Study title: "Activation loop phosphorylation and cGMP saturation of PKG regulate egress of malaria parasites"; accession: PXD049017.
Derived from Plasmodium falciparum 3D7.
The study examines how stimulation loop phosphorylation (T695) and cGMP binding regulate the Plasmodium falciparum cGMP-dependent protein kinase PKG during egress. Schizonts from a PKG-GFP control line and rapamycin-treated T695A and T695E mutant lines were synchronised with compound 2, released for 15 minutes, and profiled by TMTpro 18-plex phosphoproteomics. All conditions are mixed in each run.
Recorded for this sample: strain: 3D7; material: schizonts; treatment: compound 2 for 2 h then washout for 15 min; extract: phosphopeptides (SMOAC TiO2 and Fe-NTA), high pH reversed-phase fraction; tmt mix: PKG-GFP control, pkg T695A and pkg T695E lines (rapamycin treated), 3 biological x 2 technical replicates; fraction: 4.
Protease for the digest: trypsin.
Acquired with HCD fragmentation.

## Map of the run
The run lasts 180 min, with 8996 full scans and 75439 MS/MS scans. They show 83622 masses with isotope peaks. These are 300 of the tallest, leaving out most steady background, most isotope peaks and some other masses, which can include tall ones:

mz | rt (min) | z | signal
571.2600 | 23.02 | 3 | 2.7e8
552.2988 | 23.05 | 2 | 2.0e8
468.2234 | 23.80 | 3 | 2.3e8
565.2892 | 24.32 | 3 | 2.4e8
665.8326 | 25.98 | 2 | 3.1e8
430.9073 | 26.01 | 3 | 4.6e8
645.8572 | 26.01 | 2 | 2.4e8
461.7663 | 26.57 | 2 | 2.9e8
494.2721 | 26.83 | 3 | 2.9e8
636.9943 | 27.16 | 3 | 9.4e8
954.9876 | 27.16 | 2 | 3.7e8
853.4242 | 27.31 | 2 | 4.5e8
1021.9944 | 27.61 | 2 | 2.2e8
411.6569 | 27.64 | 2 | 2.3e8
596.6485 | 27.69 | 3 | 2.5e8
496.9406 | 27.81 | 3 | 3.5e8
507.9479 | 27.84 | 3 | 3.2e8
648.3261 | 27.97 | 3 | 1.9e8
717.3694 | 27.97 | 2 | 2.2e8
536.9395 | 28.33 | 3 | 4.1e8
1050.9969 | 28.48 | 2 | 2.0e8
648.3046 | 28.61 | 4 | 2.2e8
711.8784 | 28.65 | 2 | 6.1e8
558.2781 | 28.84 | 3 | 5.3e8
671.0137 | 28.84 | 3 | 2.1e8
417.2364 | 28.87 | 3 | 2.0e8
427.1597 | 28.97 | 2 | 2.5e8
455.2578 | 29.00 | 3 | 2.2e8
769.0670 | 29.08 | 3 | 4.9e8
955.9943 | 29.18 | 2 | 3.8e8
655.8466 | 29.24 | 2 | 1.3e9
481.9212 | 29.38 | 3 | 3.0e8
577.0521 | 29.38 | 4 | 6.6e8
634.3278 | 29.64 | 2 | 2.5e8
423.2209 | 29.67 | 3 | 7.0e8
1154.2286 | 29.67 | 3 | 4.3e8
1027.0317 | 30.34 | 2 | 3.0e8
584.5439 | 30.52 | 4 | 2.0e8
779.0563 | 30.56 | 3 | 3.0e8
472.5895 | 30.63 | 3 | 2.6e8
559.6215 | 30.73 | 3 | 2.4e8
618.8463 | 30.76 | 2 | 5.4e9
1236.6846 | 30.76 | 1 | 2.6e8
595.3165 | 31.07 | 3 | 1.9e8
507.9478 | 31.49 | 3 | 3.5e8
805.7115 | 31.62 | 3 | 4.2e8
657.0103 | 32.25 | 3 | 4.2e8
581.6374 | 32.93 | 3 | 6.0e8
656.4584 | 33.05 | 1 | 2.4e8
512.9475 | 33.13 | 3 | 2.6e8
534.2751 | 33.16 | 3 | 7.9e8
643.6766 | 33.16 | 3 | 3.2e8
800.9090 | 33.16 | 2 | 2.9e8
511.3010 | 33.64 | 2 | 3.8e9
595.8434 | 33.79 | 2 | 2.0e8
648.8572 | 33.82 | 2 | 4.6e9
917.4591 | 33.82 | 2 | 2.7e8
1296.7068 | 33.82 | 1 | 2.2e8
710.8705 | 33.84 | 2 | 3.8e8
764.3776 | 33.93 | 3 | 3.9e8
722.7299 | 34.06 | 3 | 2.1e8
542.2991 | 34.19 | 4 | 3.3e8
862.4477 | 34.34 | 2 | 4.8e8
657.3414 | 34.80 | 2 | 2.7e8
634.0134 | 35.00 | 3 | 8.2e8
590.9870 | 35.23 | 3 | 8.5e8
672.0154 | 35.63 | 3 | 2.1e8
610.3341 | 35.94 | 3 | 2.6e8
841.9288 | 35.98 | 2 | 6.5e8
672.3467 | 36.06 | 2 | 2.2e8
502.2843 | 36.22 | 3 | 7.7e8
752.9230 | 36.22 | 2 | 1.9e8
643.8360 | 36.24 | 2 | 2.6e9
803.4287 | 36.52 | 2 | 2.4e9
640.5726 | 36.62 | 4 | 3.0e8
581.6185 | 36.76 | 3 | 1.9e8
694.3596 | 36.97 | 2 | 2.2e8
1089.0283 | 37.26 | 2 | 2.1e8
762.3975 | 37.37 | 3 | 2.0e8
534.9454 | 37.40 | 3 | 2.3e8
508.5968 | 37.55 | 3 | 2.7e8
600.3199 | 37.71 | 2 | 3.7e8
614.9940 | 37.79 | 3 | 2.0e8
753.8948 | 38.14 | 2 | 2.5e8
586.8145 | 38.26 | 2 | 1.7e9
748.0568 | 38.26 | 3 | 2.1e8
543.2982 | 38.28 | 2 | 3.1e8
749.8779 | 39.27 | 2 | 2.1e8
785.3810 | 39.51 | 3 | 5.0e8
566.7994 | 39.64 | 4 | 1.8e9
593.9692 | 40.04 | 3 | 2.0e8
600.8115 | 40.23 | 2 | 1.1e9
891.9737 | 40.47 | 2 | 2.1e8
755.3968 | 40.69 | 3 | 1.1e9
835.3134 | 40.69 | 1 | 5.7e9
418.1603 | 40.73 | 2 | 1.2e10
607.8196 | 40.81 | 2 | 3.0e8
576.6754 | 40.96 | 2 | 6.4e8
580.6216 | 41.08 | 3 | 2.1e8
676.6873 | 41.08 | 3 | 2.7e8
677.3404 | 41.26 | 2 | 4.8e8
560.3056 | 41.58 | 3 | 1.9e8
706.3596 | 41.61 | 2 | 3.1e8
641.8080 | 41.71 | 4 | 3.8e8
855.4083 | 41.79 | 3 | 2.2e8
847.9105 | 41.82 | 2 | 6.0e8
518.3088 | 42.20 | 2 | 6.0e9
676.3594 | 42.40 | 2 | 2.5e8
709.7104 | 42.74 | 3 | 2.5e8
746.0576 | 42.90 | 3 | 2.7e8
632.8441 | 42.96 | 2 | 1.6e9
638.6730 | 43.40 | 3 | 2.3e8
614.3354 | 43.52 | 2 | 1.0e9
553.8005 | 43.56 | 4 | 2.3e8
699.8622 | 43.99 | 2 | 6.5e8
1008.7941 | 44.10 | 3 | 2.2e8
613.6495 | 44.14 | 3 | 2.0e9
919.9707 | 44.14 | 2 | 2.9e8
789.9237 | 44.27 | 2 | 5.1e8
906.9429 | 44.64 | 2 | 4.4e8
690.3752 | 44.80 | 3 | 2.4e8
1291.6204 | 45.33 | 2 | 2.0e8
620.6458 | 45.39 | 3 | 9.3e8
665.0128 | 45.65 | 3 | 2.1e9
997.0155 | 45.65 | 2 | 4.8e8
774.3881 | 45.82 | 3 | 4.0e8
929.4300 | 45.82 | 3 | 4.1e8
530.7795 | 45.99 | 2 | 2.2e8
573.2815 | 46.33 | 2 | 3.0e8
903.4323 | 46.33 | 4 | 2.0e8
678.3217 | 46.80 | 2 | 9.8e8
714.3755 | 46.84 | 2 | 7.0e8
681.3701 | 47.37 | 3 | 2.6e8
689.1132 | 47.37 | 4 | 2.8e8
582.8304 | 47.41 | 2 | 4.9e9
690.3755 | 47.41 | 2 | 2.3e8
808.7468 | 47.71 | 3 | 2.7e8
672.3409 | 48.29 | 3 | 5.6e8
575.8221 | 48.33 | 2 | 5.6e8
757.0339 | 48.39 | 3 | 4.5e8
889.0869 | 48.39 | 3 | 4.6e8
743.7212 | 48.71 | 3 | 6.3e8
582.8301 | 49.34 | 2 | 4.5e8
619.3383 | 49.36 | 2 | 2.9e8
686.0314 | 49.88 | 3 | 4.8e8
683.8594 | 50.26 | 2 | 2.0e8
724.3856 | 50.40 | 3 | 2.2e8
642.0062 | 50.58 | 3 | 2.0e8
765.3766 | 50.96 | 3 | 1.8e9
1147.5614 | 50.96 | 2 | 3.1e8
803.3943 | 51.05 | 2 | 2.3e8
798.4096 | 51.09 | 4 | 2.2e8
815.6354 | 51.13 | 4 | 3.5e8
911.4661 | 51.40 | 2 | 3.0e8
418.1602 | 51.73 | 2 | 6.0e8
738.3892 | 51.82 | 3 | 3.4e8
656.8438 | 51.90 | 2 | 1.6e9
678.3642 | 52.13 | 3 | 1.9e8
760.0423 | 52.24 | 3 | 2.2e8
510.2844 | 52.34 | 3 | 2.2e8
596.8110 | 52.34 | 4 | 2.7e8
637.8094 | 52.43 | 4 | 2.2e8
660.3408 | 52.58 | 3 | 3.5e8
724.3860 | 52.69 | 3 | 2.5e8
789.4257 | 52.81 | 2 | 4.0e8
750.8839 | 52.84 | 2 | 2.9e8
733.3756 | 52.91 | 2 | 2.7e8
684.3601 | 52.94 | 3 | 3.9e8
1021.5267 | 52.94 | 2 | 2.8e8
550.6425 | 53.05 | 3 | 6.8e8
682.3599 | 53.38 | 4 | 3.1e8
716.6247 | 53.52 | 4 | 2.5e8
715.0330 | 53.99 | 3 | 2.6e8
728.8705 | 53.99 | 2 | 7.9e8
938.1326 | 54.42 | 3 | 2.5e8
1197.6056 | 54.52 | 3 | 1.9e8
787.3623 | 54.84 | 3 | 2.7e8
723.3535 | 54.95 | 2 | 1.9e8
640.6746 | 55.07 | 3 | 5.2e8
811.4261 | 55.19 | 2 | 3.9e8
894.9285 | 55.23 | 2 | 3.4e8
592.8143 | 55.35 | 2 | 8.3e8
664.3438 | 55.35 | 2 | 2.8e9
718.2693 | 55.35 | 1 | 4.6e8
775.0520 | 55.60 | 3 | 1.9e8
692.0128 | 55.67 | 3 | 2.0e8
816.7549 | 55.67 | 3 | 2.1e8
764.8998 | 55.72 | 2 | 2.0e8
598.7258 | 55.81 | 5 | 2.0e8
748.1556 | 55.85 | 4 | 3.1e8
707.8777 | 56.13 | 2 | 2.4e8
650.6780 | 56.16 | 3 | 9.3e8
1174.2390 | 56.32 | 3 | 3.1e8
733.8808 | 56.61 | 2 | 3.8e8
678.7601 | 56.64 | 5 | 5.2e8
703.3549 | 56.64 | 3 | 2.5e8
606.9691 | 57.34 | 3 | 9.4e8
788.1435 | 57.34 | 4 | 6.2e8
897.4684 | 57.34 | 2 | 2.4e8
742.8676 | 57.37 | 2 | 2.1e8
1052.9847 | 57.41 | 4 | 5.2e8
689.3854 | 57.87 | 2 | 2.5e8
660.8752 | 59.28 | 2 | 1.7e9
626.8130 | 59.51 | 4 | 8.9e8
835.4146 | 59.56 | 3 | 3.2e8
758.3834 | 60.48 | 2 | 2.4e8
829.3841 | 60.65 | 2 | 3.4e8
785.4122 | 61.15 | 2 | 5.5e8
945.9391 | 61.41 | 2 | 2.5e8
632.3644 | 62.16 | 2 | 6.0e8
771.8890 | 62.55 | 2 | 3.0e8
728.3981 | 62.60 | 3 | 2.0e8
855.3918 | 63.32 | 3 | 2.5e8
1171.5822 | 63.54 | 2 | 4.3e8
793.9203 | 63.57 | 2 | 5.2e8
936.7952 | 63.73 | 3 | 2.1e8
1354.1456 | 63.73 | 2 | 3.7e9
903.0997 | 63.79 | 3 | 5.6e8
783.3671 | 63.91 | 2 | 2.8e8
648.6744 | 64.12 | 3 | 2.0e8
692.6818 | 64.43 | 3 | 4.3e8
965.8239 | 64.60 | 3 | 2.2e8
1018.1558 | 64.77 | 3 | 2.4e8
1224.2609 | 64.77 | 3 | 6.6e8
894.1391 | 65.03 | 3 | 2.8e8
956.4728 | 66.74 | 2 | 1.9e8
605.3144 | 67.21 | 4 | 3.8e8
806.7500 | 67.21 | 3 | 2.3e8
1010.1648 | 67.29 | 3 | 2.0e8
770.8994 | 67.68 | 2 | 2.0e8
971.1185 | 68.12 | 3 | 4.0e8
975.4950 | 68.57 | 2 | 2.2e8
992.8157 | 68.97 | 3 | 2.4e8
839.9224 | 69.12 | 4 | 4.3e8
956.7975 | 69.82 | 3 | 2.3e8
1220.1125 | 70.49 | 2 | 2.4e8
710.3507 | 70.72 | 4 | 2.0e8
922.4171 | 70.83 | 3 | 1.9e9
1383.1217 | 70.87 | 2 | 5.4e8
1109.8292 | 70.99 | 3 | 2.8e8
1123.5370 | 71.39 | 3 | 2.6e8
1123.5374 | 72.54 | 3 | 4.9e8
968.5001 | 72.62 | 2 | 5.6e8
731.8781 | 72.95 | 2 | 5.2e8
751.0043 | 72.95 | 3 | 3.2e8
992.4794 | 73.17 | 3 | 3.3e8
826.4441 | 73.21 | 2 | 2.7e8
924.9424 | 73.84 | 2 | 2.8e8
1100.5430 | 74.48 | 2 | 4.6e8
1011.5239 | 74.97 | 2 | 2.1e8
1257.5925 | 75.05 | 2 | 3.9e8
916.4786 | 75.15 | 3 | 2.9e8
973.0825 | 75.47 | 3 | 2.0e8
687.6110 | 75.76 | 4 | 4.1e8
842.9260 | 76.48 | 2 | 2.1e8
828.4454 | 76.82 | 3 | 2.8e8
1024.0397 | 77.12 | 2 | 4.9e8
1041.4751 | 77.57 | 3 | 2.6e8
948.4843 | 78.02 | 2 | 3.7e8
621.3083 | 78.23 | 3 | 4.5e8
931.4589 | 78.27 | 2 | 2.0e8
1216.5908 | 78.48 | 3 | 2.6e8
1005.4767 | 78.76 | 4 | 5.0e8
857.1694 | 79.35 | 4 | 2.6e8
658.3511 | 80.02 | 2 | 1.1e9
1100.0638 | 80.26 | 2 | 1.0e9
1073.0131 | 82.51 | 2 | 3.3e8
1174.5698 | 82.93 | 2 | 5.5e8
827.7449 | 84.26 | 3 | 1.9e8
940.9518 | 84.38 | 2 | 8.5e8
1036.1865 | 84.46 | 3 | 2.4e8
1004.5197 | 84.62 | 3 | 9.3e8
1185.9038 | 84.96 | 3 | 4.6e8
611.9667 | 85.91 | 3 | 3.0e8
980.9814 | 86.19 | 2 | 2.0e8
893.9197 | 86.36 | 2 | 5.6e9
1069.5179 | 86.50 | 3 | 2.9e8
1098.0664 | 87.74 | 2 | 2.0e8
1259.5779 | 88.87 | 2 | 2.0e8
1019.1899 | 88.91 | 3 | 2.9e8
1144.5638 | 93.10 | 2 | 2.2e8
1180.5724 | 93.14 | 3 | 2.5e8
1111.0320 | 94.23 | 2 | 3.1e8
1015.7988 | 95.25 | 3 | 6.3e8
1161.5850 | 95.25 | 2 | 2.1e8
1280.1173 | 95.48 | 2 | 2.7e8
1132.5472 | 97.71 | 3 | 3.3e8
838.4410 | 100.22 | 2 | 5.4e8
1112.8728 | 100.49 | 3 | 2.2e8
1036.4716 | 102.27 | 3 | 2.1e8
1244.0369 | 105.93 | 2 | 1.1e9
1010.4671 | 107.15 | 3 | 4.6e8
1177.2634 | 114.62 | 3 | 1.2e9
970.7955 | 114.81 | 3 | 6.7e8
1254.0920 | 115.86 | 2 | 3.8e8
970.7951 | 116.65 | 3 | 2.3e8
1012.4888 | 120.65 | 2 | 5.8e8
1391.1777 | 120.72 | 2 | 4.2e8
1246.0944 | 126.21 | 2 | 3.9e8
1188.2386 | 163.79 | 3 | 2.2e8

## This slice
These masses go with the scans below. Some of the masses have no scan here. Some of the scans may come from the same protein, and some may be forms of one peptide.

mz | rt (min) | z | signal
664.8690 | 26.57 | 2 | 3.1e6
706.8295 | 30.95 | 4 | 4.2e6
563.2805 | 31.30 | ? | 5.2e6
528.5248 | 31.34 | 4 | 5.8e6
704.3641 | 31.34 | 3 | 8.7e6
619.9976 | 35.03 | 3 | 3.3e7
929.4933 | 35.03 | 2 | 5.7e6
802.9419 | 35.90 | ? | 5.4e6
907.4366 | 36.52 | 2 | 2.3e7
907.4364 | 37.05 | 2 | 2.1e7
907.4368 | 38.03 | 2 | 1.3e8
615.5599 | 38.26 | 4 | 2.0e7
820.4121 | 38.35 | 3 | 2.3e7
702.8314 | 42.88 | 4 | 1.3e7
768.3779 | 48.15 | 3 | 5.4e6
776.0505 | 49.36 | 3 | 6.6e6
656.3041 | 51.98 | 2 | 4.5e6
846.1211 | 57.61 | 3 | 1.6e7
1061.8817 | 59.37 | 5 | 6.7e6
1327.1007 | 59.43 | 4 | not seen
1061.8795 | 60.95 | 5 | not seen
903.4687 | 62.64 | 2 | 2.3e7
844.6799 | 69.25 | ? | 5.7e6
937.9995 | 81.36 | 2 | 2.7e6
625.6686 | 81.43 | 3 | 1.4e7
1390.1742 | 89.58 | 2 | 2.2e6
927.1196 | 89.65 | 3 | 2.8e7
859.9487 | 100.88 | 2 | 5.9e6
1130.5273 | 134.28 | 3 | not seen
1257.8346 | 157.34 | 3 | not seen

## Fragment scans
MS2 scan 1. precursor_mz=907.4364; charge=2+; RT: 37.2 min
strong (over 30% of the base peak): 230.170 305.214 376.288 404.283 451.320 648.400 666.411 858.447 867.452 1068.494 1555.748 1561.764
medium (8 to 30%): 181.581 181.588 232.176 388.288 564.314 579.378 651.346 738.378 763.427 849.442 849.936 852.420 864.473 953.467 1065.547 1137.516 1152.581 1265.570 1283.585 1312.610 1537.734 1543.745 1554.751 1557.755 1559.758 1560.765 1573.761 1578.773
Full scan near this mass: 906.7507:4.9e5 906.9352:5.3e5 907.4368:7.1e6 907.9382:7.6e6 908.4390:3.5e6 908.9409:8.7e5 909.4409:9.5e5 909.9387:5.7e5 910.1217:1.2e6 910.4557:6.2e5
Marked peaks: 451.320 -> y_1, 579.378 -> y_2, 404.283 -> b_1, 564.314 -> b_2, 651.346 -> b_3, 738.378 -> b_4, 852.420 -> b_5, 953.467 -> b_6, 1068.494 -> b_7, 648.400 -> y_3-H3PO4, 763.427 -> y_4-H3PO4, 864.473 -> y_5-H3PO4, 1065.547 -> y_7-H3PO4, 1152.581 -> y_8-H3PO4, 1312.610 -> y_9-H3PO4, 1137.516 -> b_8-H3PO4, 1265.570 -> b_9-H3PO4, 376.288 -> a_1, 858.447 -> precursor-H3PO4^2, 305.214 -> cleaved tag
Call: [TMTpro]-VC[Carbamidomethyl]SSNTDS[Phospho]QK[TMTpro] (99%)
Source protein: Uncharacterized protein (PF3D7_0821400, Q8IB48)

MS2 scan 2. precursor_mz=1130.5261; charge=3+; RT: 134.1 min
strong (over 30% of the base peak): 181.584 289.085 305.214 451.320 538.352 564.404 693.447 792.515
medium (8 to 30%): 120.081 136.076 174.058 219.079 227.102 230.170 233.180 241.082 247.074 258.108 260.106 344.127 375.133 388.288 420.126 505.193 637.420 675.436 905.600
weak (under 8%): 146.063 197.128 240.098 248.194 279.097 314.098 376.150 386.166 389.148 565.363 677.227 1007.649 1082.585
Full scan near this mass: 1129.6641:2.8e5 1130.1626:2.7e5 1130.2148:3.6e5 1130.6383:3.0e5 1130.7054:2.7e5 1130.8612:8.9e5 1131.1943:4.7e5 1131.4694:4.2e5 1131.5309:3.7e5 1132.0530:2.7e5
Marked peaks: 451.320 -> y_1, 564.404 -> y_2, 693.447 -> y_3, 792.515 -> y_4, 905.600 -> y_5, 174.058 -> b_1, 289.085 -> b_2, 420.126 -> b_3, 677.227 -> b_5, 675.436 -> y_3-H2O, 146.063 -> a_1, 219.079 -> int DM-CO, 240.098 -> int QE-H2O, 247.074 -> int DM, 258.108 -> int QE, 260.106 -> int MQ, 279.097 -> int DY, 375.133 -> int DMQ, 386.166 -> int QEQ, 389.148 -> int MQE, 136.076 -> imm. Y, 305.214 -> cleaved tag
Call: [Acetyl]-MDMQEQIS[Phospho]DK[TMTpro]GADDYDDTLVELK[TMTpro] (65%) or [Acetyl]-MDMQEQISDK[TMTpro]GADDYDDT[Phospho]LVELK[TMTpro] (20%) or [Acetyl]-MDMQEQISDK[TMTpro]GADDY[Phospho]DDTLVELK[TMTpro] (5%)
Source protein: Pre-mRNA-splicing factor CWF7, putative (PF3D7_0614400, C6KSY5)

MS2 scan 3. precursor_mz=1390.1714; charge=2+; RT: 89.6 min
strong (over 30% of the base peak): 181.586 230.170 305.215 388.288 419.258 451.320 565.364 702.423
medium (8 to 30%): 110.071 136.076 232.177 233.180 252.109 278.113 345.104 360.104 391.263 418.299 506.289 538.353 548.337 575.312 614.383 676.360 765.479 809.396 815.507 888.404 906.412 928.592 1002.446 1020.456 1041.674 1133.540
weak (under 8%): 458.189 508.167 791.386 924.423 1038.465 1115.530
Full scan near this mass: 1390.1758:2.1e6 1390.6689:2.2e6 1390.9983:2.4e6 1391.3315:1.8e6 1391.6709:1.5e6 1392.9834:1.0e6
Marked peaks: 451.320 -> y_1, 565.364 -> y_2, 702.423 -> y_3, 815.507 -> y_4, 928.592 -> y_5, 1041.674 -> y_6, 419.258 -> b_1, 506.289 -> b_2, 809.396 -> b_5, 924.423 -> b_6, 1038.465 -> b_7, 548.337 -> y_2-NH3, 575.312 -> b_3-H2O, 676.360 -> b_4-H2O, 791.386 -> b_5-H2O, 906.412 -> b_6-H2O, 1020.456 -> b_7-H2O, 1133.540 -> b_8-H2O, 391.263 -> a_1, 252.109 -> int HN, 345.104 -> int DDN, 458.189 -> int DDNI, 110.071 -> imm. H, 136.076 -> imm. Y, 305.215 -> cleaved tag
Call: [TMTpro]-NSSTDDNIY[Phospho]NDDILIHNK[TMTpro] (50%) or [TMTpro]-NSS[Phospho]TDDNIYNDDILIHNK[TMTpro] (30%) or [TMTpro]-NSST[Phospho]DDNIYNDDILIHNK[TMTpro] (20%)
Source protein: DnaJ protein, putative (PF3D7_1411300, Q8ILY2)

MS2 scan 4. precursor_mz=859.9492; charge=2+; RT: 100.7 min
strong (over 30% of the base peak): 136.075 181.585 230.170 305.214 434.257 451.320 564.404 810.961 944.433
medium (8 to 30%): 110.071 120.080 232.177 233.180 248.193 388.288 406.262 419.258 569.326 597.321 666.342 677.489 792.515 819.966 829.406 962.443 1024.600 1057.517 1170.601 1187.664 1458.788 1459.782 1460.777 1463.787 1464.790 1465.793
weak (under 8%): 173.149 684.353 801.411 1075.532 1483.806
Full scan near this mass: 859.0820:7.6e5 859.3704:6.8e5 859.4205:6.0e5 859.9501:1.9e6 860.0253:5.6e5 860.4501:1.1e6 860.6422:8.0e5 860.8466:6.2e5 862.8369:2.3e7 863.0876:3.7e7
Marked peaks: 451.320 -> y_1, 564.404 -> y_2, 677.489 -> y_3, 792.515 -> y_4, 434.257 -> b_1, 597.321 -> b_2, 1024.600 -> y_6-H3PO4, 1187.664 -> y_7-H3PO4, 666.342 -> b_3-H3PO4, 829.406 -> b_4-H3PO4, 944.433 -> b_5-H3PO4, 1057.517 -> b_6-H3PO4, 1170.601 -> b_7-H3PO4, 406.262 -> a_1, 569.326 -> a_2, 810.961 -> precursor-H3PO4^2, 136.075 -> imm. Y, 305.214 -> cleaved tag
Call: [TMTpro]-EYS[Phospho]YDILK[TMTpro] (99%)
Source protein: Bromodomain protein, putative (PF3D7_1475600, Q8IK82)

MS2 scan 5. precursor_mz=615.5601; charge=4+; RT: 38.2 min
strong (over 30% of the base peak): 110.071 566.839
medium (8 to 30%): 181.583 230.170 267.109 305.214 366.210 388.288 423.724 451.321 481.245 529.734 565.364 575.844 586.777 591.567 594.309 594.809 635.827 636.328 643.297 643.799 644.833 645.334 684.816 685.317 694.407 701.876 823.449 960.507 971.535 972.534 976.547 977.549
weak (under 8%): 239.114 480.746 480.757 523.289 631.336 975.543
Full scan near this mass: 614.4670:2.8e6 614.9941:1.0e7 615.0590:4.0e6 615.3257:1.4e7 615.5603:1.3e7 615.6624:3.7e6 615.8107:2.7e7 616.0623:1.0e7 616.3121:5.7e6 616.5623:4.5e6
Marked peaks: 451.321 -> y_1, 565.364 -> y_2, 694.407 -> y_3, 823.449 -> y_4, 960.507 -> y_5, 480.757 -> y_5^2, 529.734 -> b_6^2, 643.297 -> b_8^2, 636.328 -> y_8-NH3^2, 366.210 -> b_4-H3PO4^2, 423.724 -> b_5-H3PO4^2, 480.746 -> b_6-H3PO4^2, 594.309 -> b_8-H3PO4^2, 684.816 -> b_9-H2O^2, 239.114 -> int HE-CO, 267.109 -> int HE, 110.071 -> imm. H, 305.214 -> cleaved tag, 481.245 -> b_6-H3PO4^2 isotope, 594.809 -> b_8-H3PO4^2 isotope, 643.799 -> b_8^2 isotope
Call: [TMTpro]-RSNS[Phospho]DNLNTLHEENK[TMTpro] (65%) or [TMTpro]-RS[Phospho]NSDNLNTLHEENK[TMTpro] (35%)
Source protein: DnaJ protein, putative (PF3D7_1411300, Q8ILY2)

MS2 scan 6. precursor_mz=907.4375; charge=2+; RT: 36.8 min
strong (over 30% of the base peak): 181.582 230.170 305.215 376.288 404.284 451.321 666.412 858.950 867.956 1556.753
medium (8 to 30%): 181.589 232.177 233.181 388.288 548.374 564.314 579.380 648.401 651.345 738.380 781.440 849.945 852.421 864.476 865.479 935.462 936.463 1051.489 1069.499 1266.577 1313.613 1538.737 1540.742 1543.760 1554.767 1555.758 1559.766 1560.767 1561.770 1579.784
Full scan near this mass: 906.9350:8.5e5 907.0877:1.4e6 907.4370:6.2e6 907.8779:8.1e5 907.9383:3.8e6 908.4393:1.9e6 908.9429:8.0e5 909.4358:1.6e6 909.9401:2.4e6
Same precursor as scan 1 and at about the same time. A modification may sit on another residue here, which would move the fragments between the two sites. Shared peaks include scan 1's b_1, b_2, b_3, b_4, b_5, y_1 and y_2.
Marked peaks: 451.321 -> y_1, 579.380 -> y_2, 666.412 -> y_3, 781.440 -> y_4, 404.284 -> b_1, 564.314 -> b_2, 651.345 -> b_3, 738.380 -> b_4, 852.421 -> b_5, 648.401 -> y_3-H2O, 864.476 -> y_5-H3PO4, 935.462 -> b_6-H3PO4, 376.288 -> a_1, 305.215 -> cleaved tag, 865.479 -> y_5-H3PO4 isotope
Call: [TMTpro]-VC[Carbamidomethyl]SSNT[Phospho]DSQK[TMTpro] (98%)
Source protein: Uncharacterized protein (PF3D7_0821400, Q8IB48)

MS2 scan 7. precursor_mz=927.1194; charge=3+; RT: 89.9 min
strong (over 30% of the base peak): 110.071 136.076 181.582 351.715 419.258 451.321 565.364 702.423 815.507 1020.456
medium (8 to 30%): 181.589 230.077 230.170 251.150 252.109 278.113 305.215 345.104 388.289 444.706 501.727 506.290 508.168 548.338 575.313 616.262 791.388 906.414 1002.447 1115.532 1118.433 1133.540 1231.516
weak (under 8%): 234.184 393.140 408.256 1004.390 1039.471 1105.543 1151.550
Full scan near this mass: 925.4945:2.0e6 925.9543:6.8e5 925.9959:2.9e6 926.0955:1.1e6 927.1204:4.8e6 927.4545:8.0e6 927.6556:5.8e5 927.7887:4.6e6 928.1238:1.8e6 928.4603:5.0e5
Marked peaks: 451.321 -> y_1, 565.364 -> y_2, 702.423 -> y_3, 351.715 -> y_3^2, 815.507 -> y_4, 408.256 -> y_4^2, 419.258 -> b_1, 506.290 -> b_2, 1004.390 -> b_6, 1118.433 -> b_7, 1231.516 -> b_8, 548.338 -> y_2-NH3, 575.313 -> b_3-H3PO4, 791.388 -> b_5-H3PO4, 906.414 -> b_6-H3PO4, 1020.456 -> b_7-H3PO4, 1133.540 -> b_8-H3PO4, 230.077 -> int DN, 251.150 -> int IH, 252.109 -> int HN, 278.113 -> int YN, 345.104 -> int DDN, 393.140 -> int YND, 508.168 -> int YNDD, 110.071 -> imm. H, 136.076 -> imm. Y, 305.215 -> cleaved tag
Call: [TMTpro]-NSS[Phospho]TDDNIYNDDILIHNK[TMTpro] (80%) or [TMTpro]-NSST[Phospho]DDNIYNDDILIHNK[TMTpro] (15%)
Source protein: DnaJ protein, putative (PF3D7_1411300, Q8ILY2)

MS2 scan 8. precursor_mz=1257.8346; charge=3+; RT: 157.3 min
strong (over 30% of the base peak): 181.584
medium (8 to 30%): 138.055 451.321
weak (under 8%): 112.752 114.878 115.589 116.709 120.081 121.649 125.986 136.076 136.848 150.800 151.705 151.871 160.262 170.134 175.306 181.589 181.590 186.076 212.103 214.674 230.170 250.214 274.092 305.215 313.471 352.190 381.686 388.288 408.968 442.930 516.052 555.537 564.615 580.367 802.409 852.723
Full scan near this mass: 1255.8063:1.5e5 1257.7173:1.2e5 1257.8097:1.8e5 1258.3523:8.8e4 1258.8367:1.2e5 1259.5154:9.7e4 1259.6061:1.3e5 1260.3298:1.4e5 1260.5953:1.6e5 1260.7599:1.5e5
Marked peaks: no ion series assigned
Call: no peptide assigned

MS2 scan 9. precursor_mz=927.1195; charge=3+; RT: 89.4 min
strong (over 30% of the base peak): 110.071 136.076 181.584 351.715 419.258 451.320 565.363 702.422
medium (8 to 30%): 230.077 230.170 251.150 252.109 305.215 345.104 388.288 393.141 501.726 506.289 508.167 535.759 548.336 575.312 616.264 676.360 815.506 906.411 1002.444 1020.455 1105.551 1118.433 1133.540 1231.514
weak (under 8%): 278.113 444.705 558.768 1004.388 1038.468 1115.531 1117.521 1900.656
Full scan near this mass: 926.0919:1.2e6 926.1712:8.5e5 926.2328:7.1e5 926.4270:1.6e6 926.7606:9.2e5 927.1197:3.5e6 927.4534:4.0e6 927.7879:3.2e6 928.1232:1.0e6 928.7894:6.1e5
Marked peaks: 451.320 -> y_1, 565.363 -> y_2, 702.422 -> y_3, 351.715 -> y_3^2, 815.506 -> y_4, 419.258 -> b_1, 506.289 -> b_2, 1004.388 -> b_6, 1118.433 -> b_7, 1231.514 -> b_8, 548.336 -> y_2-NH3, 575.312 -> b_3-H3PO4, 676.360 -> b_4-H3PO4, 906.411 -> b_6-H3PO4, 1020.455 -> b_7-H3PO4, 1133.540 -> b_8-H3PO4, 230.077 -> int DN, 251.150 -> int IH, 252.109 -> int HN, 278.113 -> int YN, 345.104 -> int DDN, 393.141 -> int YND, 508.167 -> int YNDD, 110.071 -> imm. H, 136.076 -> imm. Y, 305.215 -> cleaved tag
Call: [TMTpro]-NSS[Phospho]TDDNIYNDDILIHNK[TMTpro] (70%) or [TMTpro]-NSST[Phospho]DDNIYNDDILIHNK[TMTpro] (25%)
Source protein: DnaJ protein, putative (PF3D7_1411300, Q8ILY2)

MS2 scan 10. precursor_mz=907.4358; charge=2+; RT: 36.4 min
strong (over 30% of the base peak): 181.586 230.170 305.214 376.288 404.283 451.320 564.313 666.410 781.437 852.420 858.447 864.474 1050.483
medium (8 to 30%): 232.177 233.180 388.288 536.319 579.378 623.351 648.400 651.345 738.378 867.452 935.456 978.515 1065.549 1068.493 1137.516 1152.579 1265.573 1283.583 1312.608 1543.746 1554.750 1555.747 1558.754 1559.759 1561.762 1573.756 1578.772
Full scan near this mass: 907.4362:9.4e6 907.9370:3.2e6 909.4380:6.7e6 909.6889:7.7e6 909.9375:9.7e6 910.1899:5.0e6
Same precursor as scan 1. A modification may sit on another residue here, which would move the fragments between the two sites. Shared peaks include scan 1's b_1, b_2, b_3, b_4, b_5, y_1 and y_2.
Marked peaks: 451.320 -> y_1, 579.378 -> y_2, 666.410 -> y_3, 781.437 -> y_4, 404.283 -> b_1, 564.313 -> b_2, 651.345 -> b_3, 738.378 -> b_4, 852.420 -> b_5, 648.400 -> y_3-H2O, 864.474 -> y_5-H3PO4, 978.515 -> y_6-H3PO4, 1065.549 -> y_7-H3PO4, 1152.579 -> y_8-H3PO4, 1312.608 -> y_9-H3PO4, 935.456 -> b_6-H3PO4, 1050.483 -> b_7-H3PO4, 1137.516 -> b_8-H3PO4, 1265.573 -> b_9-H3PO4, 376.288 -> a_1, 536.319 -> a_2, 623.351 -> a_3, 858.447 -> precursor-H3PO4^2, 305.214 -> cleaved tag
Call: [TMTpro]-VC[Carbamidomethyl]SSNT[Phospho]DSQK[TMTpro] (95%)
Source protein: Uncharacterized protein (PF3D7_0821400, Q8IB48)

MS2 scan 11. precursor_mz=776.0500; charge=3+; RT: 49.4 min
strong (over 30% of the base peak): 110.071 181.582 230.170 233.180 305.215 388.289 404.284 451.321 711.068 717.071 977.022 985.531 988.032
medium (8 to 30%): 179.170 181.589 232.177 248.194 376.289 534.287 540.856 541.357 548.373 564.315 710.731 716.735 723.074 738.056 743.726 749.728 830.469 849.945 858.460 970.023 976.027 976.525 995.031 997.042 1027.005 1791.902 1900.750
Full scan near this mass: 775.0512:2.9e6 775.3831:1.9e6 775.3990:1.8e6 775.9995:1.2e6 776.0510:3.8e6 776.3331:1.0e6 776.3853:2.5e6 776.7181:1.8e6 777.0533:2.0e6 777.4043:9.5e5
Marked peaks: 451.321 -> y_1, 404.284 -> b_1, 564.315 -> b_2, 540.856 -> y_4-H3PO4^2, 376.289 -> a_1, 305.215 -> cleaved tag, 541.357 -> y_4-H3PO4^2 isotope
Call: [TMTpro]-VC[Carbamidomethyl]SS[Phospho]NTDS[Phospho]QK[TMTpro]K[TMTpro] (40%) or [TMTpro]-VC[Carbamidomethyl]S[Phospho]SNTDS[Phospho]QK[TMTpro]K[TMTpro] (35%) or [TMTpro]-VC[Carbamidomethyl]SSNT[Phospho]DS[Phospho]QK[TMTpro]K[TMTpro] (10%)
Source protein: Uncharacterized protein (PF3D7_0821400, Q8IB48)

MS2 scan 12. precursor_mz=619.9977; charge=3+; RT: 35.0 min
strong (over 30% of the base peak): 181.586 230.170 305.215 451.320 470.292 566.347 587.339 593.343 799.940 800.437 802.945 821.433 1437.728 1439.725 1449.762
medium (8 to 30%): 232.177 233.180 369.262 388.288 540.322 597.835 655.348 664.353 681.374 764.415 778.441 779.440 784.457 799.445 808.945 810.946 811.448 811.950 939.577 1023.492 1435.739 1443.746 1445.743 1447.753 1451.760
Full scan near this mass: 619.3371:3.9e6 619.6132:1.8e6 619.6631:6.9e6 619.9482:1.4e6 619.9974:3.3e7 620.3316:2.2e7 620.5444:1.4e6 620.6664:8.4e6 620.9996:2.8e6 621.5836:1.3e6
Marked peaks: 451.320 -> y_1, 566.347 -> y_2, 681.374 -> y_3, 369.262 -> b_1^2, 939.577 -> b_3, 470.292 -> b_3^2, 664.353 -> y_3-NH3, 764.415 -> y_4-H3PO4, 821.433 -> y_5-H3PO4, 1023.492 -> y_7-H3PO4, 540.322 -> b_5-H3PO4^2, 597.835 -> b_6-H3PO4^2, 655.348 -> b_7-H3PO4^2, 587.339 -> precursor-H3PO4^3, 305.215 -> cleaved tag
Call: [TMTpro]-K[TMTpro]SDGT[Phospho]DDK[TMTpro] (99%)
Source protein: Uncharacterized protein (PF3D7_0821400, Q8IB48)

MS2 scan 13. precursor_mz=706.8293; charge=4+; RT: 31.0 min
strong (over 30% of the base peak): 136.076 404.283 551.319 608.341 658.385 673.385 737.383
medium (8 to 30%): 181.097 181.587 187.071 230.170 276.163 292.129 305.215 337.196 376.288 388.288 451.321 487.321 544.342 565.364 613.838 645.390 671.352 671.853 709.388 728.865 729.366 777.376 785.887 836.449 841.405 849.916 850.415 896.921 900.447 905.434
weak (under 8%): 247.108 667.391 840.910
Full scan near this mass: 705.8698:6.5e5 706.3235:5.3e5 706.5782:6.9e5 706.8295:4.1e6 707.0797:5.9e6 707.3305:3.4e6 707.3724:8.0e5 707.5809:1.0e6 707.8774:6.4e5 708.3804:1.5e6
Marked peaks: 451.321 -> y_1, 565.364 -> y_2, 404.283 -> b_1, 551.319 -> b_2, 608.341 -> b_3, 737.383 -> b_4, 900.447 -> b_5, 613.838 -> y_8-H3PO4^2, 671.352 -> y_9-H3PO4^2, 728.865 -> y_10-H3PO4^2, 785.887 -> y_11-H3PO4^2, 849.916 -> y_12-H3PO4^2, 487.321 -> b_2-CH4SO, 544.342 -> b_3-CH4SO, 673.385 -> b_4-CH4SO, 836.449 -> b_5-CH4SO, 376.288 -> a_1, 709.388 -> a_4, 187.071 -> int GE, 292.129 -> int YQ, 136.076 -> imm. Y, 305.215 -> cleaved tag, 671.853 -> y_9-H3PO4^2 isotope, 729.366 -> y_10-H3PO4^2 isotope, 850.415 -> y_12-H3PO4^2 isotope
Call: [TMTpro]-VM[Oxidation]GEYQQNDDQNRGS[Phospho]HNK[TMTpro] (99%)
Source protein: Bromodomain protein, putative (PF3D7_1475600, Q8IK82)

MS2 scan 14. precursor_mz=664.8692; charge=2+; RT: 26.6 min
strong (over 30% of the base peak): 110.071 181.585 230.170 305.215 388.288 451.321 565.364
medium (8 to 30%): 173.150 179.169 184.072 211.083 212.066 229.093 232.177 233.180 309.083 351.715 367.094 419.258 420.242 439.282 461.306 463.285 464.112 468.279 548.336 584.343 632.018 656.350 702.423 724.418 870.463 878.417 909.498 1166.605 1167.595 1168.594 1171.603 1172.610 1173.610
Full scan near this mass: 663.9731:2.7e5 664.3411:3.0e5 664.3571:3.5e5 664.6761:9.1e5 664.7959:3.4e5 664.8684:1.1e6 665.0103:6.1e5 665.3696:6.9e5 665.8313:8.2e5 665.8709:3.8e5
Marked peaks: 451.321 -> y_1, 724.418 -> y_4, 909.498 -> y_6, 420.242 -> b_1, 878.417 -> b_6, 548.336 -> y_2-H2O, 656.350 -> precursor-NH3^2, 305.215 -> cleaved tag
Call: [TMTpro]-DGQGTDK[TMTpro] (90%)
Source protein: Uncharacterized protein (PF3D7_0821400, Q8IB48)

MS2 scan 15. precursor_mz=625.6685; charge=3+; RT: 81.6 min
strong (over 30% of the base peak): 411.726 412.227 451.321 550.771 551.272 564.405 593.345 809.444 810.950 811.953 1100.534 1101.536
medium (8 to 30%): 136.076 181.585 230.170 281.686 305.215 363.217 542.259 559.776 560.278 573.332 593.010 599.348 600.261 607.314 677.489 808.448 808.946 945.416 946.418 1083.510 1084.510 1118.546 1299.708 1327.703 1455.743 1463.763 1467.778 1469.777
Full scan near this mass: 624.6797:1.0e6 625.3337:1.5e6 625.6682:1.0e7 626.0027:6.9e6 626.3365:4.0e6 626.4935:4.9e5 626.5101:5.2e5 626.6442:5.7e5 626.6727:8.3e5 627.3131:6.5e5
Relative to scan 4, this peptide measures about 156.10 Da heavier. Shared peaks include that scan's y_1, y_2 and y_3.
Marked peaks: 451.321 -> y_1, 564.405 -> y_2, 677.489 -> y_3, 573.332 -> b_2-NH3, 411.726 -> b_4-H3PO4^2, 1100.534 -> b_6-H3PO4, 550.771 -> b_6-H3PO4^2, 607.314 -> b_7-H3PO4^2, 593.010 -> precursor-H3PO4^3, 136.076 -> imm. Y, 305.215 -> cleaved tag, 412.227 -> b_4-H3PO4^2 isotope, 551.272 -> b_6-H3PO4^2 isotope, 1101.536 -> b_6-H3PO4 isotope
Call: [TMTpro]-REYS[Phospho]YDILK[TMTpro] (99%)
Source protein: Bromodomain protein, putative (PF3D7_1475600, Q8IK82)

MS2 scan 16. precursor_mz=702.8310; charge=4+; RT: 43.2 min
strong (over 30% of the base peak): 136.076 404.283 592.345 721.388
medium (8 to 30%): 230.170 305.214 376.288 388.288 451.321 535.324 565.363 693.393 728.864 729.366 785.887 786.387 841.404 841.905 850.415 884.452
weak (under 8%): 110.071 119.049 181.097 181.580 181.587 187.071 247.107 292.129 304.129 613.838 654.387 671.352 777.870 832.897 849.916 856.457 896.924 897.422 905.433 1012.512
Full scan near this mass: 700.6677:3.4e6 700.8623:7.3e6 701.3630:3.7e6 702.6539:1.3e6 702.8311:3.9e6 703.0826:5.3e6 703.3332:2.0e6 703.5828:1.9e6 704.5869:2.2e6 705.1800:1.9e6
Against scan 13, the neutral mass is about 15.99 Da lighter. Shared peaks include that scan's b_1, y_1 and y_2. Shifted by that mass: scan 13's b_2 to 535.324, b_3 to 592.345, b_4 to 721.388, b_5 to 884.452.
Marked peaks: 451.321 -> y_1, 565.363 -> y_2, 404.283 -> b_1, 535.324 -> b_2, 592.345 -> b_3, 721.388 -> b_4, 884.452 -> b_5, 1012.512 -> b_6, 613.838 -> y_8-H3PO4^2, 671.352 -> y_9-H3PO4^2, 728.864 -> y_10-H3PO4^2, 785.887 -> y_11-H3PO4^2, 849.916 -> y_12-H3PO4^2, 376.288 -> a_1, 693.393 -> a_4, 856.457 -> a_5, 187.071 -> int GE, 292.129 -> int YQ, 110.071 -> imm. H, 136.076 -> imm. Y, 305.214 -> cleaved tag, 729.366 -> y_10-H3PO4^2 isotope, 786.387 -> y_11-H3PO4^2 isotope, 850.415 -> y_12-H3PO4^2 isotope
Call: [TMTpro]-VMGEYQQNDDQNRGS[Phospho]HNK[TMTpro] (99%)
Source protein: Bromodomain protein, putative (PF3D7_1475600, Q8IK82)

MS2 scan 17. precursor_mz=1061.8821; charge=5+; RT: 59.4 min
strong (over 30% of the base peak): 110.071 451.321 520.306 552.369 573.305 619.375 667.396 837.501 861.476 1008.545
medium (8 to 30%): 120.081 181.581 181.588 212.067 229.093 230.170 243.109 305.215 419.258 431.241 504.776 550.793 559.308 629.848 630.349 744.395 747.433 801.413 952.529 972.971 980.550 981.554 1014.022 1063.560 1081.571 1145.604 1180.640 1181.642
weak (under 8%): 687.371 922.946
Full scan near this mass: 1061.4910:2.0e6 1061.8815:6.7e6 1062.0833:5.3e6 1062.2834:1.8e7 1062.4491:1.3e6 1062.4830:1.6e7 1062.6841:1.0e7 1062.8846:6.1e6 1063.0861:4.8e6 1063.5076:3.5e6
Marked peaks: 451.321 -> y_1, 552.369 -> y_2, 667.396 -> y_3, 837.501 -> y_5, 952.529 -> y_6, 1081.571 -> y_7, 1180.640 -> y_8, 419.258 -> b_1, 520.306 -> b_2, 619.375 -> b_3, 747.433 -> b_4, 861.476 -> b_5, 1008.545 -> b_6, 1145.604 -> b_7, 573.305 -> b_7^2, 629.848 -> b_8^2, 1063.560 -> y_7-H2O, 980.550 -> a_6, 229.093 -> int NN, 243.109 -> int QN, 110.071 -> imm. H, 120.081 -> imm. F, 305.215 -> cleaved tag, 630.349 -> b_8^2 isotope, 981.554 -> a_6 isotope, 1181.642 -> y_8 isotope
Call: [TMTpro]-NTVQNFHINNNNDNNNDNNNTQQLQHNNNS[Phospho]DHVEDGLDTK[TMTpro] (60%) or [TMTpro]-NTVQNFHINNNNDNNNDNNNT[Phospho]QQLQHNNNSDHVEDGLDTK[TMTpro] (30%)
Source protein: Bromodomain protein, putative (PF3D7_1475600, Q8IK82)

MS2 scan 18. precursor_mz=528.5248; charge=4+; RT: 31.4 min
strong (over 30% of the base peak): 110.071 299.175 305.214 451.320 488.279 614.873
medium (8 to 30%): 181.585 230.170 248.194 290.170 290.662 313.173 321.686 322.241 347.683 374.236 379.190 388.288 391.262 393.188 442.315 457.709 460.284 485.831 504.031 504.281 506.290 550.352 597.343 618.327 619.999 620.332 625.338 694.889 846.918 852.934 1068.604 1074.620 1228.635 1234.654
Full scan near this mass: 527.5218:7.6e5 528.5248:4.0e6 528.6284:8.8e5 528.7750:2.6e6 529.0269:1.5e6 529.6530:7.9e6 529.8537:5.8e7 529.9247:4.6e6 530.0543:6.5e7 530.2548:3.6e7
Marked peaks: 451.320 -> y_1, 442.315 -> y_2^2, 485.831 -> y_3^2, 550.352 -> y_4^2, 614.873 -> y_5^2, 694.889 -> y_6^2, 488.279 -> b_2-H3PO4, 625.338 -> b_3-H3PO4, 313.173 -> b_3-H3PO4^2, 393.188 -> b_4-H3PO4^2, 457.709 -> b_5-H3PO4^2, 504.031 -> precursor-H3PO4^4, 110.071 -> imm. H, 305.214 -> cleaved tag, 504.281 -> precursor-H3PO4^4 isotope
Call: [TMTpro]-S[Phospho]NHC[Carbamidomethyl]EESK[TMTpro]K[TMTpro] (99%)
Source protein: General transcription factor IIH subunit 4 (PF3D7_1244200, Q8I4Y8)

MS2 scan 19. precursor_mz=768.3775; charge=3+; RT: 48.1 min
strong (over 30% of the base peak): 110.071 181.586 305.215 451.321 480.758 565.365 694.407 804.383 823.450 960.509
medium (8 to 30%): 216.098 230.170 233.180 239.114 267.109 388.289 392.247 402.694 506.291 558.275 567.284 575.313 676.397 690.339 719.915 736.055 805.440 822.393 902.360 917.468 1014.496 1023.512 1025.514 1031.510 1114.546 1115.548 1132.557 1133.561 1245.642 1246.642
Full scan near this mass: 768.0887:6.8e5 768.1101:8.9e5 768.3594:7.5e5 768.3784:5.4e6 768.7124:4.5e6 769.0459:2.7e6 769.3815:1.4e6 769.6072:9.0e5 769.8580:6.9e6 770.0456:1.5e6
Marked peaks: 451.321 -> y_1, 565.365 -> y_2, 694.407 -> y_3, 823.450 -> y_4, 960.509 -> y_5, 480.758 -> y_5^2, 392.247 -> b_1, 506.291 -> b_2, 902.360 -> b_5, 676.397 -> y_3-H2O, 805.440 -> y_4-H2O, 575.313 -> b_3-H3PO4, 690.339 -> b_4-H3PO4, 804.383 -> b_5-H3PO4, 917.468 -> b_6-H3PO4, 1031.510 -> b_7-H3PO4, 1132.557 -> b_8-H3PO4, 1245.642 -> b_9-H3PO4, 216.098 -> int NT, 239.114 -> int HE-CO, 267.109 -> int HE, 110.071 -> imm. H, 305.215 -> cleaved tag, 1133.561 -> b_8-H3PO4 isotope, 1246.642 -> b_9-H3PO4 isotope
Call: [TMTpro]-SNS[Phospho]DNLNTLHEENK[TMTpro] (99%)
Source protein: DnaJ protein, putative (PF3D7_1411300, Q8ILY2)

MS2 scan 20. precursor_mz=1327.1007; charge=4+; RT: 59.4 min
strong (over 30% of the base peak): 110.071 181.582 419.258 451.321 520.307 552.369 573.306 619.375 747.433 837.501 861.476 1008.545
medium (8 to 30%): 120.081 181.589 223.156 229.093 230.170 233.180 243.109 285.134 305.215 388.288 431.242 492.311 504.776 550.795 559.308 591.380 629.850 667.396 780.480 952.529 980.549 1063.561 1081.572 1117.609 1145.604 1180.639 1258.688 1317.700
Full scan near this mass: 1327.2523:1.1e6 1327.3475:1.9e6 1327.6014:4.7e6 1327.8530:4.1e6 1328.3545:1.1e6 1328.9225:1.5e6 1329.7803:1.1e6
Marked peaks: 451.321 -> y_1, 552.369 -> y_2, 667.396 -> y_3, 780.480 -> y_4, 837.501 -> y_5, 952.529 -> y_6, 1081.572 -> y_7, 1180.639 -> y_8, 1317.700 -> y_9, 419.258 -> b_1, 520.307 -> b_2, 619.375 -> b_3, 747.433 -> b_4, 861.476 -> b_5, 1008.545 -> b_6, 1145.604 -> b_7, 573.306 -> b_7^2, 1258.688 -> b_8, 629.850 -> b_8^2, 1063.561 -> y_7-H2O, 492.311 -> a_2, 591.380 -> a_3, 980.549 -> a_6, 1117.609 -> a_7, 229.093 -> int NN, 243.109 -> int QN, 285.134 -> int FH, 110.071 -> imm. H, 120.081 -> imm. F, 305.215 -> cleaved tag
Call: [TMTpro]-NTVQNFHINNNNDNNNDNNNTQQLQHNNNS[Phospho]DHVEDGLDTK[TMTpro] (60%) or [TMTpro]-NTVQNFHINNNNDNNNDNNNT[Phospho]QQLQHNNNSDHVEDGLDTK[TMTpro] (30%)
Source protein: Bromodomain protein, putative (PF3D7_1475600, Q8IK82)

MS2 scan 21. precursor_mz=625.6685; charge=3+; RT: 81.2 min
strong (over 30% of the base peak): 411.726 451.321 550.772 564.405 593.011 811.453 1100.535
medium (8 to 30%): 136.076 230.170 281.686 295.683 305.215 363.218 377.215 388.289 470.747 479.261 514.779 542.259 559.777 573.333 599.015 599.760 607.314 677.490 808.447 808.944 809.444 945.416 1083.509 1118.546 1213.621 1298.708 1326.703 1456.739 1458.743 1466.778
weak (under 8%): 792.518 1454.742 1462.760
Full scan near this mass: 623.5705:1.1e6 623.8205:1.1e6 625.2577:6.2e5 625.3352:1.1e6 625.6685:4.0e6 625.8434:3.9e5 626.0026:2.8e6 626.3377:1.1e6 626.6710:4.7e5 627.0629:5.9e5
The same precursor as scan 15 and at about the same time. Recurring here: scan 15's y_1, y_2 and y_3.
Marked peaks: 451.321 -> y_1, 564.405 -> y_2, 677.490 -> y_3, 792.518 -> y_4, 295.683 -> b_2^2, 377.215 -> b_3^2, 599.760 -> b_6^2, 573.333 -> b_2-NH3, 411.726 -> b_4-H3PO4^2, 1100.535 -> b_6-H3PO4, 550.772 -> b_6-H3PO4^2, 1213.621 -> b_7-H3PO4, 607.314 -> b_7-H3PO4^2, 1326.703 -> b_8-H3PO4, 593.011 -> precursor-H3PO4^3, 136.076 -> imm. Y, 305.215 -> cleaved tag
Call: [TMTpro]-REYS[Phospho]YDILK[TMTpro] (99%)
Source protein: Bromodomain protein, putative (PF3D7_1475600, Q8IK82)

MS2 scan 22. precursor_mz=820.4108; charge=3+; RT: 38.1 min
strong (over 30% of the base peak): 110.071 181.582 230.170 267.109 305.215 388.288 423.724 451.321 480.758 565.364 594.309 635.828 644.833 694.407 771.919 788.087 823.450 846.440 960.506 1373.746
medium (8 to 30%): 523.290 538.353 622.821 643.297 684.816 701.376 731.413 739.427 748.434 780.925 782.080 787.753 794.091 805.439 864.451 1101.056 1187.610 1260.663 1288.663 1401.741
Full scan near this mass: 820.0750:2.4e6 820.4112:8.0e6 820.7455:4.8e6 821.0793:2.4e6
Marked peaks: 451.321 -> y_1, 565.364 -> y_2, 694.407 -> y_3, 823.450 -> y_4, 960.506 -> y_5, 480.758 -> y_5^2, 643.297 -> b_8^2, 805.439 -> y_4-H2O, 731.413 -> b_4-H3PO4, 846.440 -> b_5-H3PO4, 423.724 -> b_5-H3PO4^2, 1187.610 -> b_8-H3PO4, 594.309 -> b_8-H3PO4^2, 684.816 -> b_9-H2O^2, 787.753 -> precursor-H3PO4^3, 267.109 -> int HE, 110.071 -> imm. H, 305.215 -> cleaved tag, 788.087 -> precursor-H3PO4^3 isotope
Call: [TMTpro]-RS[Phospho]NSDNLNTLHEENK[TMTpro] (50%) or [TMTpro]-RSNS[Phospho]DNLNTLHEENK[TMTpro] (40%) or [TMTpro]-RSNSDNLNT[Phospho]LHEENK[TMTpro] (5%)
Source protein: DnaJ protein, putative (PF3D7_1411300, Q8ILY2)

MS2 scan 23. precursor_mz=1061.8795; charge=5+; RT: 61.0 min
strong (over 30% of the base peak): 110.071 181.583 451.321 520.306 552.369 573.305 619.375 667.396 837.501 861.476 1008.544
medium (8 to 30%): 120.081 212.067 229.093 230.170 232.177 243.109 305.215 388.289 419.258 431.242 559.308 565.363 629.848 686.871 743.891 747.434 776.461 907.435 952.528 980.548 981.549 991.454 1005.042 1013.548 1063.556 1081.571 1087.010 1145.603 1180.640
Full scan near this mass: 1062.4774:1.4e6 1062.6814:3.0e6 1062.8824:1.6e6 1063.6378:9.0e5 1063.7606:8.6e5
Marked peaks: 451.321 -> y_1, 552.369 -> y_2, 667.396 -> y_3, 837.501 -> y_5, 952.528 -> y_6, 1081.571 -> y_7, 1180.640 -> y_8, 419.258 -> b_1, 520.306 -> b_2, 619.375 -> b_3, 747.434 -> b_4, 861.476 -> b_5, 1008.544 -> b_6, 1145.603 -> b_7, 573.305 -> b_7^2, 629.848 -> b_8^2, 686.871 -> b_9^2, 743.891 -> b_10^2, 1063.556 -> y_7-H2O, 980.548 -> a_6, 229.093 -> int NN, 243.109 -> int QN, 110.071 -> imm. H, 120.081 -> imm. F, 305.215 -> cleaved tag, 981.549 -> a_6 isotope
Call: [TMTpro]-NTVQNFHINNNNDNNNDNNNTQQLQHNNNS[Phospho]DHVEDGLDTK[TMTpro] (60%) or [TMTpro]-NTVQNFHINNNNDNNNDNNNT[Phospho]QQLQHNNNSDHVEDGLDTK[TMTpro] (30%)
Source protein: Bromodomain protein, putative (PF3D7_1475600, Q8IK82)

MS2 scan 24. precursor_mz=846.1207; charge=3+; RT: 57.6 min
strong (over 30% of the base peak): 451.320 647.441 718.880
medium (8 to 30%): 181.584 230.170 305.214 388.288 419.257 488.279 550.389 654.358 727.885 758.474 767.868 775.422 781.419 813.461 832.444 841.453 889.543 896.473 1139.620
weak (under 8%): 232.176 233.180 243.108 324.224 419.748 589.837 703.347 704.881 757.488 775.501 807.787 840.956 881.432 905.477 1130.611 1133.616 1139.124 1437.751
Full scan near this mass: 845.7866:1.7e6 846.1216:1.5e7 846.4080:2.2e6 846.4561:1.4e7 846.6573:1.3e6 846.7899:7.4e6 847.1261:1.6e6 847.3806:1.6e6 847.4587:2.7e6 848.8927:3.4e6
Marked peaks: 451.320 -> y_1, 550.389 -> y_2, 647.441 -> y_3, 324.224 -> y_3^2, 775.501 -> y_4, 889.543 -> y_5, 419.257 -> b_1, 703.347 -> b_6^2, 767.868 -> b_7^2, 881.432 -> b_9^2, 757.488 -> y_4-H2O, 758.474 -> y_4-NH3, 488.279 -> b_2-H3PO4, 589.837 -> b_5-H3PO4^2, 654.358 -> b_6-H3PO4^2, 718.880 -> b_7-H3PO4^2, 775.422 -> b_8-H3PO4^2, 832.444 -> b_9-H3PO4^2, 896.473 -> b_10-H3PO4^2, 813.461 -> precursor-H3PO4^3, 243.108 -> int NQ, 305.214 -> cleaved tag
Call: [TMTpro]-NS[Phospho]K[TMTpro]EEEEINQPVK[TMTpro] (99%)
Source protein: Uncharacterized protein (PF3D7_0821400, Q8IB48)

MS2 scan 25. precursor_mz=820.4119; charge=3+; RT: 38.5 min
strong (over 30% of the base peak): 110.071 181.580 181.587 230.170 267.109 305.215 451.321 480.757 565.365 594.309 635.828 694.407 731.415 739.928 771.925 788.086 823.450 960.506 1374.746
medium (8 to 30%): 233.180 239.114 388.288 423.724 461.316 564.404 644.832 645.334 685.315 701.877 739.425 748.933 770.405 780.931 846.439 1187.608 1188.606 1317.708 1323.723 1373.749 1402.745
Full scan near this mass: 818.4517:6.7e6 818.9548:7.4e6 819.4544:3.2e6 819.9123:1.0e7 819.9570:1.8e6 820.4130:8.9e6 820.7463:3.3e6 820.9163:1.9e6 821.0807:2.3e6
Compared with scan 19, the neutral mass is about 156.10 Da heavier. Shared peaks include scan 19's y_1, y_2, y_3, y_4, y_5 and y_5^2.
Marked peaks: 451.321 -> y_1, 565.365 -> y_2, 694.407 -> y_3, 823.450 -> y_4, 960.506 -> y_5, 480.757 -> y_5^2, 461.316 -> b_1, 731.415 -> b_4-H3PO4, 846.439 -> b_5-H3PO4, 423.724 -> b_5-H3PO4^2, 1187.608 -> b_8-H3PO4, 594.309 -> b_8-H3PO4^2, 685.315 -> b_9-NH3^2, 239.114 -> int HE-CO, 267.109 -> int HE, 110.071 -> imm. H, 305.215 -> cleaved tag, 1188.606 -> b_8-H3PO4 isotope
Call: [TMTpro]-RS[Phospho]NSDNLNTLHEENK[TMTpro] (50%) or [TMTpro]-RSNS[Phospho]DNLNTLHEENK[TMTpro] (45%)
Source protein: DnaJ protein, putative (PF3D7_1411300, Q8ILY2)

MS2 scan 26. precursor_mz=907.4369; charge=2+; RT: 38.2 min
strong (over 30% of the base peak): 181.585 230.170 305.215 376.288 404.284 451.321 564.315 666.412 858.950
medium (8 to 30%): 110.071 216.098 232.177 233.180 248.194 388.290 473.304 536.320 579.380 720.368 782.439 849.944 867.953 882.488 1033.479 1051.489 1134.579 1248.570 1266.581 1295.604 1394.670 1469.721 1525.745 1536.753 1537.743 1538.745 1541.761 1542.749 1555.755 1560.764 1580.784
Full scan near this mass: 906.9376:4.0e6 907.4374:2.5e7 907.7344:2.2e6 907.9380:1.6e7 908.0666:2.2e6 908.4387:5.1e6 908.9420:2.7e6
Same precursor as scan 1. A modification may sit on another residue here, which would move the fragments between the two sites. Recurring here: that scan's b_1, b_2, y_1 and y_2.
Marked peaks: 451.321 -> y_1, 579.380 -> y_2, 666.412 -> y_3, 882.488 -> y_5, 404.284 -> b_1, 564.315 -> b_2, 720.368 -> b_4-H3PO4, 376.288 -> a_1, 536.320 -> a_2, 305.215 -> cleaved tag
Call: [TMTpro]-VC[Carbamidomethyl]SS[Phospho]NTDSQK[TMTpro] (60%) or [TMTpro]-VC[Carbamidomethyl]S[Phospho]SNTDSQK[TMTpro] (40%)
Source protein: Uncharacterized protein (PF3D7_0821400, Q8IB48)

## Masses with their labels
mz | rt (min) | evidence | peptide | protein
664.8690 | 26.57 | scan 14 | [TMTpro]-DGQGTDK[TMTpro] | Uncharacterized protein (Q8IB48)
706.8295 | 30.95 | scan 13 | [TMTpro]-VM[Oxidation]GEYQQNDDQNRGS[Phospho]HNK[TMTpro] | Bromodomain protein, putative (Q8IK82)
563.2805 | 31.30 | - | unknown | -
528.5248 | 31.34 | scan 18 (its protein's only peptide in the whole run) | [TMTpro]-S[Phospho]NHC[Carbamidomethyl]EESK[TMTpro]K[TMTpro] | General transcription factor IIH subunit 4 (Q8I4Y8) (rests on one peptide)
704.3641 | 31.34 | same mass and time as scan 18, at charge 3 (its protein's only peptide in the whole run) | [TMTpro]-S[Phospho]NHC[Carbamidomethyl]EESK[TMTpro]K[TMTpro] | General transcription factor IIH subunit 4 (Q8I4Y8) (rests on one peptide)
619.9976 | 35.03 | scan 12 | [TMTpro]-K[TMTpro]SDGT[Phospho]DDK[TMTpro] | Uncharacterized protein (Q8IB48)
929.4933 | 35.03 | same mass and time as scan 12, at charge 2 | [TMTpro]-K[TMTpro]SDGT[Phospho]DDK[TMTpro] | Uncharacterized protein (Q8IB48)
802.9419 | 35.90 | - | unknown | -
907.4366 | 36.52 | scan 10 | [TMTpro]-VC[Carbamidomethyl]SSNT[Phospho]DSQK[TMTpro] | Uncharacterized protein (Q8IB48)
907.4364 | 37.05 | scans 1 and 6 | [TMTpro]-VC[Carbamidomethyl]SSNTDS[Phospho]QK[TMTpro] | Uncharacterized protein (Q8IB48)
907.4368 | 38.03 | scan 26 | [TMTpro]-VC[Carbamidomethyl]SS[Phospho]NTDSQK[TMTpro] (site uncertain) | Uncharacterized protein (Q8IB48)
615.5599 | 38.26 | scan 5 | [TMTpro]-RSNS[Phospho]DNLNTLHEENK[TMTpro] (site uncertain) | DnaJ protein, putative (Q8ILY2)
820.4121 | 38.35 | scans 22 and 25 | [TMTpro]-RS[Phospho]NSDNLNTLHEENK[TMTpro] (site uncertain) | DnaJ protein, putative (Q8ILY2)
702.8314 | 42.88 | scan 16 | [TMTpro]-VMGEYQQNDDQNRGS[Phospho]HNK[TMTpro] | Bromodomain protein, putative (Q8IK82)
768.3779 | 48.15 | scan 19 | [TMTpro]-SNS[Phospho]DNLNTLHEENK[TMTpro] | DnaJ protein, putative (Q8ILY2)
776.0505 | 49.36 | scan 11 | [TMTpro]-VC[Carbamidomethyl]SS[Phospho]NTDS[Phospho]QK[TMTpro]K[TMTpro] (site uncertain) | Uncharacterized protein (Q8IB48)
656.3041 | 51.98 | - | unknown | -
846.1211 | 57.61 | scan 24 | [TMTpro]-NS[Phospho]K[TMTpro]EEEEINQPVK[TMTpro] | Uncharacterized protein (Q8IB48)
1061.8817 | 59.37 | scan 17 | [TMTpro]-NTVQNFHINNNNDNNNDNNNTQQLQHNNNS[Phospho]DHVEDGLDTK[TMTpro] (site uncertain) | Bromodomain protein, putative (Q8IK82)
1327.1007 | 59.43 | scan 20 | [TMTpro]-NTVQNFHINNNNDNNNDNNNTQQLQHNNNS[Phospho]DHVEDGLDTK[TMTpro] (site uncertain) | Bromodomain protein, putative (Q8IK82)
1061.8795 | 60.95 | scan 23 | [TMTpro]-NTVQNFHINNNNDNNNDNNNTQQLQHNNNS[Phospho]DHVEDGLDTK[TMTpro] (site uncertain) | Bromodomain protein, putative (Q8IK82)
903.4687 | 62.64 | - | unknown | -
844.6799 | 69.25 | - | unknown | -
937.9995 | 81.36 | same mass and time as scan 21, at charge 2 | [TMTpro]-REYS[Phospho]YDILK[TMTpro] | Bromodomain protein, putative (Q8IK82)
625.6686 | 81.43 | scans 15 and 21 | [TMTpro]-REYS[Phospho]YDILK[TMTpro] | Bromodomain protein, putative (Q8IK82)
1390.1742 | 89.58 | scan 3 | [TMTpro]-NSSTDDNIY[Phospho]NDDILIHNK[TMTpro] (site uncertain) | DnaJ protein, putative (Q8ILY2)
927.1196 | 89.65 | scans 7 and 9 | [TMTpro]-NSS[Phospho]TDDNIYNDDILIHNK[TMTpro] (site uncertain) | DnaJ protein, putative (Q8ILY2)
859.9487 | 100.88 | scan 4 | [TMTpro]-EYS[Phospho]YDILK[TMTpro] | Bromodomain protein, putative (Q8IK82)
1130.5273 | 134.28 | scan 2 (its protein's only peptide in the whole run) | [Acetyl]-MDMQEQIS[Phospho]DK[TMTpro]GADDYDDTLVELK[TMTpro] (site uncertain) | Pre-mRNA-splicing factor CWF7, putative (C6KSY5) (rests on one peptide)
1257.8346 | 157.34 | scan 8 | unknown | -

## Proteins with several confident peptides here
- Scans 1, 6, 10, 11, 12, 14, 24 and 26: 5 peptides of Uncharacterized protein (PF3D7_0821400, Q8IB48). These scans cover residues 18-30, 55-72 and 76-82 of its 124 residues.
- Scans 3, 5, 7, 9, 19, 22 and 25: 3 peptides of DnaJ protein, putative (PF3D7_1411300, Q8ILY2). These scans cover residues 211-228 and 360-374 of its 568 residues.
- Scans 4, 13, 15, 16, 17, 20, 21 and 23: 4 peptides of Bromodomain protein, putative (PF3D7_1475600, Q8IK82). These scans cover residues 340-348 and 359-416 of its 729 residues.